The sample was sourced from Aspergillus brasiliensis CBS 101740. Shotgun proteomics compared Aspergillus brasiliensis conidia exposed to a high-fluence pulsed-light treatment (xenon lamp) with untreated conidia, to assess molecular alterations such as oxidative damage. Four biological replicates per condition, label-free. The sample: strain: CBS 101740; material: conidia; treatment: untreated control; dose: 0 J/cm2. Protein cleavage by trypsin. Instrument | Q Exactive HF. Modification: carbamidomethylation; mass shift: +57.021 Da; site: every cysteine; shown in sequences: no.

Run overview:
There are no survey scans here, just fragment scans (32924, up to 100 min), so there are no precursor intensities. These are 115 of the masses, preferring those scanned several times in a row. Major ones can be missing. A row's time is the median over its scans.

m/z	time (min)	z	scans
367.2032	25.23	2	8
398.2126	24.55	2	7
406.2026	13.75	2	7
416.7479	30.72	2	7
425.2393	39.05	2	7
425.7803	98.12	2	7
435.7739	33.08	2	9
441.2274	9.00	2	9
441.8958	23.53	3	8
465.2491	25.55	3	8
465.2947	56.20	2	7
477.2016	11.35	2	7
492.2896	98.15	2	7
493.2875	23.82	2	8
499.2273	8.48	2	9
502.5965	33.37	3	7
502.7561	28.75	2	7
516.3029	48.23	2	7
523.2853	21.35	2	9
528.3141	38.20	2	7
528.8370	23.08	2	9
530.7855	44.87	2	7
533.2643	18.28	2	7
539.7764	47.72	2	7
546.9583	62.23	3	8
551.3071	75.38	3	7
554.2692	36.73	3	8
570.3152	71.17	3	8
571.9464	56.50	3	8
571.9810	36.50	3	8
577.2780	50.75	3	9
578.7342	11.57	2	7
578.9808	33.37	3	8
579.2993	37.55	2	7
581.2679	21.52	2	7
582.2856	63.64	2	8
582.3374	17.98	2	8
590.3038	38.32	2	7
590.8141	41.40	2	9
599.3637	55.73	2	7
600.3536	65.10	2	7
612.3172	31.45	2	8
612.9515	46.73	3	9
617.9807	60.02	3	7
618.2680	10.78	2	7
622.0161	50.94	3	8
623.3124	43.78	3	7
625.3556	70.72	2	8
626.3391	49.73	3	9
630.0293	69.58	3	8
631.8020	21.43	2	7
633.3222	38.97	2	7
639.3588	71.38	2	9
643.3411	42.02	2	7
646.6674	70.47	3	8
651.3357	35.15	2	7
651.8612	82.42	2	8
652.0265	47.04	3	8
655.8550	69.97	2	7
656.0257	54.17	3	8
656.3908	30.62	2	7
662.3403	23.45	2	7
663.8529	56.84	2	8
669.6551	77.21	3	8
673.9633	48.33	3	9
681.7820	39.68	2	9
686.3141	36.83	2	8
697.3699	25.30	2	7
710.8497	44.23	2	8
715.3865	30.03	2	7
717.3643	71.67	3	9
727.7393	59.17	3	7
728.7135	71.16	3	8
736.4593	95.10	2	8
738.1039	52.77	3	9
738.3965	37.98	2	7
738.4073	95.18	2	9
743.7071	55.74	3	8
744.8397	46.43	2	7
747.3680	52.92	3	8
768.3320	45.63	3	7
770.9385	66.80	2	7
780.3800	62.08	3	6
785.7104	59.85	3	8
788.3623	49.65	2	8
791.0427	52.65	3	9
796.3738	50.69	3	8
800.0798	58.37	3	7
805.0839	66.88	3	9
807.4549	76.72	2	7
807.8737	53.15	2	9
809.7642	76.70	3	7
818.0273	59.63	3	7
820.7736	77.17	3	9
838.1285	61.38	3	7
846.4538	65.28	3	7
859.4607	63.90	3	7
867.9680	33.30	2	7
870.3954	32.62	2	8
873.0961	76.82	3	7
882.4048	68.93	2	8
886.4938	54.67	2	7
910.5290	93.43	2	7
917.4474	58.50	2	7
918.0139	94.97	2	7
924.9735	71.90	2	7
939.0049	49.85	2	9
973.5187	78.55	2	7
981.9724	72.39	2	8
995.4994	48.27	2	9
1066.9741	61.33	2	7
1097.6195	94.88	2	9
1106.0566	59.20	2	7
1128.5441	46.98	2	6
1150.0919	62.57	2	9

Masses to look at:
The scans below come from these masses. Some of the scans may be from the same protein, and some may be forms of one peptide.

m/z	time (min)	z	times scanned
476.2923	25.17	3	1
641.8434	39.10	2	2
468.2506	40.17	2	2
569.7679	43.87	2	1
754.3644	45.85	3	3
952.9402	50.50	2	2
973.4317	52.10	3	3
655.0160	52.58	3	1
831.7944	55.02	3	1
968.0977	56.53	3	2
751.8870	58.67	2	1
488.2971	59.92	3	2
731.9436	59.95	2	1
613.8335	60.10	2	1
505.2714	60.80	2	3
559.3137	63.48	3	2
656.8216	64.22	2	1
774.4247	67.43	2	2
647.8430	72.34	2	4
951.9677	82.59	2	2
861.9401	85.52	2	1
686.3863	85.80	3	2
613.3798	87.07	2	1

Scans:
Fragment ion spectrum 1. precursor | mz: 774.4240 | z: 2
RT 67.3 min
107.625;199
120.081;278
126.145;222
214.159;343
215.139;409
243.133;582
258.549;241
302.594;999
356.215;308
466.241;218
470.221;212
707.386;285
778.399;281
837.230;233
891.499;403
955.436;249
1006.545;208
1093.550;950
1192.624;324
Rank 1: EILVSDIALQYQR [0.99]
Source protein: AB hydrolase-1 domain-containing protein (ASPBRDRAFT_170790, A0A1L9UY89)
Explained peaks: a2 215.139, b2 243.133, b3 356.215, y3 466.241, y5 707.386, y7 891.499, y8 1006.545, y9 1093.550, y10 1192.624

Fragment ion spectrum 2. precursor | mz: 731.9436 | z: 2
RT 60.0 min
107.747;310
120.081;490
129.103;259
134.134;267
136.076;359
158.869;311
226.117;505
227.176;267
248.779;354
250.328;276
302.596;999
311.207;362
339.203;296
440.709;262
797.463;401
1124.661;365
Rank 1: GPAIILTPGFHLVK [0.60]
Source protein: AB hydrolase-1 domain-containing protein (ASPBRDRAFT_170790, A0A1L9UY89), if the peptide is right
Explained peaks: imm. F 120.081, y1-H2O 129.103, b3 226.117, a4 311.207, b4 339.203, y7 797.463, y10 1124.661

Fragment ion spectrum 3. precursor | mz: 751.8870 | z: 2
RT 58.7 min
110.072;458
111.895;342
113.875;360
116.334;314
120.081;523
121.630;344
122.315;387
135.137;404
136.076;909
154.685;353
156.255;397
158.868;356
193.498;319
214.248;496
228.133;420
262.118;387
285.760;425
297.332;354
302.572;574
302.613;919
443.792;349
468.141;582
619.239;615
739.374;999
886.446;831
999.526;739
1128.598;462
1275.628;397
Rank 1: LNFELFGSYEKR [0.90]
Source protein: Uncharacterized protein (ASPBRDRAFT_193969, A0A1L9UUE7)
Explained peaks: imm. F 120.081, imm. Y 136.076, b2 228.133, y6 739.374, y7 886.446, y8 999.526, y10 1275.628

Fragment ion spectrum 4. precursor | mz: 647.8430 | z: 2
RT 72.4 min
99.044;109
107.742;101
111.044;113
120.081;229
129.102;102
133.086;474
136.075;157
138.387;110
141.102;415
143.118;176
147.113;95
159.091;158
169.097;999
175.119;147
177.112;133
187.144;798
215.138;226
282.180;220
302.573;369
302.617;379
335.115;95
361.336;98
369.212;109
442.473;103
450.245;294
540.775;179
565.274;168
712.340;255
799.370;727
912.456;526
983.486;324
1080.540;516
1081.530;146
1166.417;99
Rank 1: TLPAISFDGFAR [0.99]
Source protein: Uncharacterized protein (ASPBRDRAFT_193969, A0A1L9UUE7)
Explained peaks: imm. F 120.081, int PA-CO 141.102, int PA 169.097, y1 175.119, a2 187.144, b2 215.138, int LPA 282.180, int PAIS 369.212, y4 450.245, y10++ 540.775, y5 565.274, y6 712.340, y7 799.370, y8 912.456, y9 983.486, y10 1080.540

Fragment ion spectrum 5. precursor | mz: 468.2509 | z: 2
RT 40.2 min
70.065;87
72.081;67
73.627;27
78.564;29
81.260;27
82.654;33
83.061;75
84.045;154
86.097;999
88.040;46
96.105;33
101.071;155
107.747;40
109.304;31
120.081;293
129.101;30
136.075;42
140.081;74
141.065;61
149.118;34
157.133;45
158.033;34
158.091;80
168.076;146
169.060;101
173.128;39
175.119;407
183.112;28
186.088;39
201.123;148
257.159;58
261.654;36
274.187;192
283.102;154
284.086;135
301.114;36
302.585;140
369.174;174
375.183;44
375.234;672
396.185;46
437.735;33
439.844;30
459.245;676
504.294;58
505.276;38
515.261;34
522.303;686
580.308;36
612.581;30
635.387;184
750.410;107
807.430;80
Rank 1: QGDLFTVR [0.99]
Source protein: Cell division control protein 48 (ASPBRDRAFT_59151, A0A1L9U660)
Explained peaks: imm. V 72.081, imm. Q-NH3 84.045, imm. L/I 86.097, imm. D 88.040, a1 101.071, imm. F 120.081, a2 158.091, b2-H2O 168.076, b2-NH3 169.060, int TV-CO 173.128, y1 175.119, int TV-H2O 183.112, b2 186.088, int TV 201.123, y2-NH3 257.159, y4++ 261.654, y2 274.187, b3-H2O 283.102, b3-NH3 284.086, b3 301.114, y3 375.234, b4-H2O 396.185, precursor-H2O++ 459.245, y4-H2O 504.294, y4-NH3 505.276, y4 522.303, y5 635.387, y6 750.410, y7 807.430

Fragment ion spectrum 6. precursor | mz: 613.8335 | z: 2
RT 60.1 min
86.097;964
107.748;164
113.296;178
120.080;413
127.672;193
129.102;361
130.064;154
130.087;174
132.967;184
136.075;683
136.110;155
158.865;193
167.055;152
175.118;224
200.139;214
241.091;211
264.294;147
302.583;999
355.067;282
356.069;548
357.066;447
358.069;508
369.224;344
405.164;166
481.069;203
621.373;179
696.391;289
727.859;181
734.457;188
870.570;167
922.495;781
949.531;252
Rank 1: unassigned

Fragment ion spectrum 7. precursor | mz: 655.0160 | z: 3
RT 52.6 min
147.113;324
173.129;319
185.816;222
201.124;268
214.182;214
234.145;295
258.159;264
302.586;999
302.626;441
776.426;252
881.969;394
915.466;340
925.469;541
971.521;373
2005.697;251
Rank 1: ISSLEASNRDTLSLLESK [0.60]
Source protein: Nucleoprotein TPR/MLP1 domain-containing protein (ASPBRDRAFT_498567, A0A1L9UNR3), if the peptide is right
Explained peaks: y1 147.113, a2 173.129, b2 201.124, y2 234.145, y16++ 881.969

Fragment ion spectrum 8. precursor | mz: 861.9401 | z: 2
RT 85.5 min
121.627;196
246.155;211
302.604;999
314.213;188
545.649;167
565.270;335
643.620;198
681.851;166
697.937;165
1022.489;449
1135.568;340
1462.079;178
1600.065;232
Rank 1: TMLELITQLDGFDAR [0.90]
Source protein: 26S proteasome regulatory subunit 7 homolog (ASPBRDRAFT_168694, A0A1L9UVK0)
Explained peaks: y2 246.155, y5 565.270, y9 1022.489, y10 1135.568

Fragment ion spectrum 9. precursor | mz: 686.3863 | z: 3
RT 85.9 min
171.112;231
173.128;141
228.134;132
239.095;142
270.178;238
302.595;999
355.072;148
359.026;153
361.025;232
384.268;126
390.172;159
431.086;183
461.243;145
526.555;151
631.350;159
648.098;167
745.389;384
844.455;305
Rank 1: AVVILEM(+15.99)IQTVVNGISQAR [0.90]
Source protein: Uncharacterized protein (ASPBRDRAFT_193969, A0A1L9UUE7)
Explained peaks: b2 171.112, b3 270.178, y4 461.243, y6 631.350, y7 745.389, y8 844.455

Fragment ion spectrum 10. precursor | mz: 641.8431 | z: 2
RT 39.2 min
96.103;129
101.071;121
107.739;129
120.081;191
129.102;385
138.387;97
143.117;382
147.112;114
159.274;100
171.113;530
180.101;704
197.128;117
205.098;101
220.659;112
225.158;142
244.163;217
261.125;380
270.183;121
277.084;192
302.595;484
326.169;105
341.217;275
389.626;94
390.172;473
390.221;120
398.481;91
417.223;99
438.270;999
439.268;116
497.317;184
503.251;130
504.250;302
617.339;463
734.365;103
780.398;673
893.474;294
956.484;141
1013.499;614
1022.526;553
Rank 1: GLVGGFENAPPPK [0.99]
Source protein: Uncharacterized protein (ASPBRDRAFT_193969, A0A1L9UUE7)
Explained peaks: imm. F 120.081, y1-H2O 129.102, a2 143.117, y1 147.112, b2 171.113, y2 244.163, b3 270.183, y3 341.217, y4 438.270, y9 956.484, y10 1013.499
Probably mixed in: LM(+15.99)ELYLSQNR/2 at m/z 641.83, with b2 261.125, y3 417.223, b4 503.251, y4 504.250, y5 617.339, y6 780.398, y8 1022.526

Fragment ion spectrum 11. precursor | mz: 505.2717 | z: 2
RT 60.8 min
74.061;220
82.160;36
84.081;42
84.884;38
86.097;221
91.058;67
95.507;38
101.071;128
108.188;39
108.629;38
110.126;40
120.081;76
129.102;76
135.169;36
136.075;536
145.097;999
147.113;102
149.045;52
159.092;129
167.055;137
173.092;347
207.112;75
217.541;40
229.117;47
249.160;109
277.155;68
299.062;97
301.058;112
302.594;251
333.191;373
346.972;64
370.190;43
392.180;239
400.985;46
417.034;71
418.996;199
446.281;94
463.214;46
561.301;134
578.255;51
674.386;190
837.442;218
Rank 1: TAYLDIWK [0.99]
Source protein: Uncharacterized protein (ASPBRDRAFT_193969, A0A1L9UUE7)
Explained peaks: a1 74.061, imm. K-NH3 84.081, imm. L/I 86.097, y1-H2O 129.102, imm. Y 136.075, a2 145.097, y1 147.113, imm. W 159.092, b2 173.092, int LD 229.117, int YL-CO 249.160, int YL 277.155, y2 333.191, int YLD 392.180, int AYLD 463.214, y4 561.301, y5 674.386, y6 837.442

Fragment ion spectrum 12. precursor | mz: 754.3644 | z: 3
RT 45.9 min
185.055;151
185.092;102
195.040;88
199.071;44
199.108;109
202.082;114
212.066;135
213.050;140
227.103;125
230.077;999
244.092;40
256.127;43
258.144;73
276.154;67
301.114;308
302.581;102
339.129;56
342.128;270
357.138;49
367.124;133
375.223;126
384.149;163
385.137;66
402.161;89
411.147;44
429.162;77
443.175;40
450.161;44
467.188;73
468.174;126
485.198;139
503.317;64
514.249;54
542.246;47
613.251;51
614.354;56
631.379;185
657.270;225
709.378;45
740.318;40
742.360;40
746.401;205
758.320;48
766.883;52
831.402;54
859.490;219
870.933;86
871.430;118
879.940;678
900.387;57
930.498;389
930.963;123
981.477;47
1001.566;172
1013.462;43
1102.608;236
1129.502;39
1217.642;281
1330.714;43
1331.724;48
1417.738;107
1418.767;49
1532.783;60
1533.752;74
Rank 1: DNATTPEDSLDTAALDQKVEK [0.99]
Source protein: Uncharacterized protein (ASPBRDRAFT_193969, A0A1L9UUE7)
Explained peaks: int TP 199.108, a2 202.082, b2-H2O 212.066, b2-NH3 213.050, int PE 227.103, b2 230.077, int DQ 244.092, y2-H2O 258.144, y2 276.154, b3 301.114, int PED 342.128, y3 375.223, b4-H2O 384.149, b4-NH3 385.137, b4 402.161, int PEDS 429.162, int TPED 443.175, b5-H2O 485.198, y4 503.317, int PEDSL 542.246, y5-NH3 614.354, y5 631.379, int PEDSLD 657.270, y13++ 709.378, y6 746.401, y14++ 766.883, y15++ 831.402, y7 859.490, y16-H2O++ 870.933, y16-NH3++ 871.430, y16++ 879.940, y9 1001.566, y10 1102.608, y11 1217.642, y12 1330.714, y12 isotope 1331.724, y13 1417.738, y14 1532.783

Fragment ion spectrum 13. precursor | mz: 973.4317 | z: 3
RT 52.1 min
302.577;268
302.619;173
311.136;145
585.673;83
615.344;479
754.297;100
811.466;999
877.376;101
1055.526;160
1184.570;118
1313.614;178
Rank 1: EAQGEDVKM(+15.99)EDEEVEEEDPVPELTR [0.60]
Source protein: Cell division control protein 48 (ASPBRDRAFT_59151, A0A1L9U660), if the peptide is right
Explained peaks: b3-H2O 311.136, y5 615.344, y7 811.466, y9 1055.526, y10 1184.570, y11 1313.614

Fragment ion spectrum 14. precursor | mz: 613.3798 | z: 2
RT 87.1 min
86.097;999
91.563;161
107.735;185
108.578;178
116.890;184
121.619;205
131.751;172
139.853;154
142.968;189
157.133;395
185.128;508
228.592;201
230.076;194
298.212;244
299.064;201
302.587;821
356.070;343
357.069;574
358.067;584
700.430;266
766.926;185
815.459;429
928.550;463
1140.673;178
Rank 1: ALILDLLEGLR [0.90]
Source protein: Uncharacterized protein (ASPBRDRAFT_125710, A0A1L9UKC8)
Explained peaks: imm. L/I 86.097, a2 157.133, b2 185.128, b3 298.212, y6 700.430, y7 815.459, y8 928.550

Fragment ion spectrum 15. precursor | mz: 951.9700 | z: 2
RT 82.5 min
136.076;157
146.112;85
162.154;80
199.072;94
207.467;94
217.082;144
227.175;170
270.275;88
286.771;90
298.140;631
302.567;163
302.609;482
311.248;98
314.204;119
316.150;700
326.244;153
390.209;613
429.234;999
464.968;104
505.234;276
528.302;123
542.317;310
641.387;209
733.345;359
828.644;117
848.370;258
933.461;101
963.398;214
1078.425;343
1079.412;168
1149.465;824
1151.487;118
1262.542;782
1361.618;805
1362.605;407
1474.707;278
Rank 1: DTVLIVLADDDLDDGSAR [0.99]
Source protein: Cell division control protein 48 (ASPBRDRAFT_59151, A0A1L9U660)
Explained peaks: b2-H2O 199.072, b2 217.082, int LI 227.175, b3-H2O 298.140, b3 316.150, int VLI 326.244, y4 390.209, b4 429.234, y5 505.234, b5 542.317, b6 641.387, y7 733.345, y8 848.370, y9 963.398, y10 1078.425, y11 1149.465, y12 1262.542, y13 1361.618, y14 1474.707

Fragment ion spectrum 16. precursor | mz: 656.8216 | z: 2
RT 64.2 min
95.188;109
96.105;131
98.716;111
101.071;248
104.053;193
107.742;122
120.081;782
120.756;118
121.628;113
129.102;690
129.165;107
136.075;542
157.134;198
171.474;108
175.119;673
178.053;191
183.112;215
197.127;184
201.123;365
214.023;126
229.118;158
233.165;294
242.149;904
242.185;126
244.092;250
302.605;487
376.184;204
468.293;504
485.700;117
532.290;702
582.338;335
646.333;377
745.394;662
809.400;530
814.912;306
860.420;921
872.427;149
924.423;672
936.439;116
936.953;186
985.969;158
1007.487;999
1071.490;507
Rank 1: GAIFDYNPLM(+15.99)R [0.99]
Source protein: Uncharacterized protein (ASPBRDRAFT_193969, A0A1L9UUE7)
Explained peaks: a2 101.071, imm. M 104.053, imm. F 120.081, imm. Y 136.075, y1 175.119, b3 242.149, int IFD 376.184, y4-CH4SO 468.293, y4 532.290, y5-CH4SO 582.338, y5 646.333, y6-CH4SO 745.394, y6 809.400, y7-CH4SO 860.420, y7 924.423, y8-CH4SO 1007.487, y8 1071.490

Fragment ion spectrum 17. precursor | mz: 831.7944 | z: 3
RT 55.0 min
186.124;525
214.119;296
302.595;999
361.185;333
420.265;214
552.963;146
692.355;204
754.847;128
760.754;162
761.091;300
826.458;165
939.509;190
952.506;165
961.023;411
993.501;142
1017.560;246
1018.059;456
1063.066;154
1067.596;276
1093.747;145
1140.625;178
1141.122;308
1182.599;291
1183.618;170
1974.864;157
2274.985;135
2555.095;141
Rank 1: NVFVIGATNRPEQLDAALVRPGR [0.60]
Source protein: Cell division control protein 48 (ASPBRDRAFT_59151, A0A1L9U660), if the peptide is right
Explained peaks: a2 186.124, b2 214.119, b3 361.185, y8++ 420.265, y21+++ 760.754, y21+++ isotope 761.091, y18-NH3++ 952.506, y18++ 961.023, y19++ 1017.560, y19++ isotope 1018.059, y21++ 1140.625, y21++ isotope 1141.122

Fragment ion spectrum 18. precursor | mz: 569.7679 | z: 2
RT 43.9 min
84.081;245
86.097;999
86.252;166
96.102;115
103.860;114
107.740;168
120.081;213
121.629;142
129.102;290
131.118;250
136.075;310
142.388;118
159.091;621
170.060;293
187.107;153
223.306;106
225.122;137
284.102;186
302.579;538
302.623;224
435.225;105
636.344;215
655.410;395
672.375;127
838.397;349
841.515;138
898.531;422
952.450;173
Rank 1: WNSDFNSLR [0.90]
Source protein: Uncharacterized protein (ASPBRDRAFT_193969, A0A1L9UUE7)
Explained peaks: imm. L/I 86.097, imm. F 120.081, imm. W 159.091, b2-NH3 284.102, y5 636.344, y7 838.397, y8 952.450

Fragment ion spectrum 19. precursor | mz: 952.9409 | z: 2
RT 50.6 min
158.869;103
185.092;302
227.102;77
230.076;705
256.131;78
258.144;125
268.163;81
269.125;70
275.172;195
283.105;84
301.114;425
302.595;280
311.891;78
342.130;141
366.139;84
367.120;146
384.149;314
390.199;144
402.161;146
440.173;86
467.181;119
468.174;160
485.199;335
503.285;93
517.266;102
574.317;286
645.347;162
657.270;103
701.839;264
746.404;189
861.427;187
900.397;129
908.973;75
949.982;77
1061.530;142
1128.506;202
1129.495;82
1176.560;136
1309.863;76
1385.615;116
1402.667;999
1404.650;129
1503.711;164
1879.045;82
Against scan 12, this peptide measures about 356.20 Da lighter. Recurring here: that scan's b2, b3 and b4. Shifted by that mass: scan 12's y5 to 275.172 (y2 here), y6 to 390.199 (y3 here), y7 to 503.285 (y4 here), y9 to 645.347 (y6 here), y10 to 746.404 (y7 here).
Rank 1: DNATTPEDSLDTAALDQK [0.99]
Source protein: Uncharacterized protein (ASPBRDRAFT_193969, A0A1L9UUE7)
Explained peaks: int PE 227.102, b2 230.076, y2-NH3 258.144, y2 275.172, b3-H2O 283.105, b3 301.114, int PED 342.130, b4-H2O 384.149, y3 390.199, b4 402.161, b5-H2O 485.199, y4 503.285, y5 574.317, y6 645.347, int PEDSLD 657.270, y13++ 701.839, y7 746.404, y8 861.427, y10 1061.530, y11 1176.560, y13 1402.667, y14 1503.711

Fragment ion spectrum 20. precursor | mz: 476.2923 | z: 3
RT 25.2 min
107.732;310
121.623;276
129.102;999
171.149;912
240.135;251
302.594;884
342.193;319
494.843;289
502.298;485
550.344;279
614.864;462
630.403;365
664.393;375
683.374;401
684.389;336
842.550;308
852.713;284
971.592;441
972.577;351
Rank 1: unidentified

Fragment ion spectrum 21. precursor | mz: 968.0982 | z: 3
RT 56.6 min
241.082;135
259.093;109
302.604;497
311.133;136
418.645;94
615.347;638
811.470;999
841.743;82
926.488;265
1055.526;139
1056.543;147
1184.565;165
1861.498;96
Rank 1: EAQGEDVKMEDEEVEEEDPVPELTR [0.60]
Source protein: Cell division control protein 48 (ASPBRDRAFT_59151, A0A1L9U660), if the peptide is right
Explained peaks: int EE-H2O 241.082, int EE 259.093, b3-H2O 311.133, y5 615.347, y7 811.470, y8 926.488, y9 1055.526, y10 1184.565

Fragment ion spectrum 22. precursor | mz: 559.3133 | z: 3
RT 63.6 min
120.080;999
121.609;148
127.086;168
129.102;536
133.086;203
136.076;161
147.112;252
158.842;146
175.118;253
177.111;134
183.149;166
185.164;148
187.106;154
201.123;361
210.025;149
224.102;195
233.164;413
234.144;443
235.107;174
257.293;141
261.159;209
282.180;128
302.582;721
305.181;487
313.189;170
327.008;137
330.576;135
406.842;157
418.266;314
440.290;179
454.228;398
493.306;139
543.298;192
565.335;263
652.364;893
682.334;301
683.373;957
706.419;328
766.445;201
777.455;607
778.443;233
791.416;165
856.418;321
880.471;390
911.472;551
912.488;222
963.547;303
Rank 1: KTPIAGDIDLSFIASK [0.99]
Source protein: Cell division control protein 48 (ASPBRDRAFT_59151, A0A1L9U660)
Explained peaks: imm. F 120.080, y1-H2O 129.102, y1 147.112, y4-NH3++ 201.123, int FI-CO 233.164, y2 234.144, int SF 235.107, int FI 261.159, int PIA 282.180, y3 305.181, y4 418.266, b4 440.290, int PIAGD 454.228, b5-H2O 493.306, y5 565.335, y6 652.364, b7 683.373, b8-H2O 778.443, y8 880.471, b9 911.472

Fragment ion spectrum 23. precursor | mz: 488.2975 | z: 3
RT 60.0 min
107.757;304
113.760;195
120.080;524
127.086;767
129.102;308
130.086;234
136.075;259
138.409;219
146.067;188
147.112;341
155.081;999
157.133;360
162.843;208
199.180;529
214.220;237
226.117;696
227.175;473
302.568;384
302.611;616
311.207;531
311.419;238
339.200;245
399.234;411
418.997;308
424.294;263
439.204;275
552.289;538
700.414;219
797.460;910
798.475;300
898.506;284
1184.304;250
Rank 1: GPAIILTPGFHLVK [0.99]
Source protein: AB hydrolase-1 domain-containing protein (ASPBRDRAFT_170790, A0A1L9UY89)
Explained peaks: imm. F 120.080, a2 127.086, y1-H2O 129.102, y1-NH3 130.086, y1 147.112, b2 155.081, int II-CO 199.180, b3 226.117, int II 227.175, a4 311.207, b4 339.200, y7++ 399.234, int PGFH 439.204, int PGFHL 552.289, y6 700.414, y7 797.460, y8 898.506

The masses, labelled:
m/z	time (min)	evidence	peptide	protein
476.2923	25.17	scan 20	unassigned	-
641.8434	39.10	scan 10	GLVGGFENAPPPK	Uncharacterized protein (A0A1L9UUE7)
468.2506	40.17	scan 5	QGDLFTVR	Cell division control protein 48 (A0A1L9U660)
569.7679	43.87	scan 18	WNSDFNSLR	Uncharacterized protein (A0A1L9UUE7)
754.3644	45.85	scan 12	DNATTPEDSLDTAALDQKVEK	Uncharacterized protein (A0A1L9UUE7)
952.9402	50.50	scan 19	DNATTPEDSLDTAALDQK	Uncharacterized protein (A0A1L9UUE7)
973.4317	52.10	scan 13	EAQGEDVKM(+15.99)EDEEVEEEDPVPELTR (uncertain)	Cell division control protein 48 (A0A1L9U660), if the peptide is right
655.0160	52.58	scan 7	ISSLEASNRDTLSLLESK (uncertain)	Nucleoprotein TPR/MLP1 domain-containing protein (A0A1L9UNR3), if the peptide is right
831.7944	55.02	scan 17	NVFVIGATNRPEQLDAALVRPGR (uncertain)	Cell division control protein 48 (A0A1L9U660), if the peptide is right
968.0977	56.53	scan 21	EAQGEDVKMEDEEVEEEDPVPELTR (uncertain)	Cell division control protein 48 (A0A1L9U660), if the peptide is right
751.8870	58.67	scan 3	LNFELFGSYEKR	Uncharacterized protein (A0A1L9UUE7)
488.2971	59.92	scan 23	GPAIILTPGFHLVK	AB hydrolase-1 domain-containing protein (A0A1L9UY89)
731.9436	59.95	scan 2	GPAIILTPGFHLVK (uncertain)	AB hydrolase-1 domain-containing protein (A0A1L9UY89), if the peptide is right
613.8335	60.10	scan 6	unassigned	-
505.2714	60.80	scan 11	TAYLDIWK	Uncharacterized protein (A0A1L9UUE7)
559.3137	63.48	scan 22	KTPIAGDIDLSFIASK	Cell division control protein 48 (A0A1L9U660)
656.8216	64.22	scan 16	GAIFDYNPLM(+15.99)R	Uncharacterized protein (A0A1L9UUE7)
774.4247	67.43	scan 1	EILVSDIALQYQR	AB hydrolase-1 domain-containing protein (A0A1L9UY89)
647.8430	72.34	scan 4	TLPAISFDGFAR	Uncharacterized protein (A0A1L9UUE7)
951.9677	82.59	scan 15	DTVLIVLADDDLDDGSAR	Cell division control protein 48 (A0A1L9U660)
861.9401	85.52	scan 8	TMLELITQLDGFDAR	26S proteasome regulatory subunit 7 homolog (A0A1L9UVK0)
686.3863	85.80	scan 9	AVVILEM(+15.99)IQTVVNGISQAR	Uncharacterized protein (A0A1L9UUE7)
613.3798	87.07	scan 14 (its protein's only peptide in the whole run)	ALILDLLEGLR	Uncharacterized protein (A0A1L9UKC8) (rests on one peptide)

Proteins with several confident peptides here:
- Scans 1 and 23: 2 peptides of AB hydrolase-1 domain-containing protein (ASPBRDRAFT_170790, A0A1L9UY89). These scans cover residues 28-54 of its 300 residues. Scan 2 may belong here too.
- Scans 3, 4, 9, 10, 11, 12, 16, 18 and 19: 9 peptides of Uncharacterized protein (ASPBRDRAFT_193969, A0A1L9UUE7). These scans cover residues 18-29, 37-45, 192-199, 561-572, 885-895, 1324-1342, 1352-1372 and 1558-1570 of its 1728 residues.
- Scans 5, 15 and 22: 3 peptides of Cell division control protein 48 (ASPBRDRAFT_59151, A0A1L9U660). These scans cover residues 84-101, 166-173 and 682-697 of its 820 residues. Scans 13, 17 and 21 may belong here too.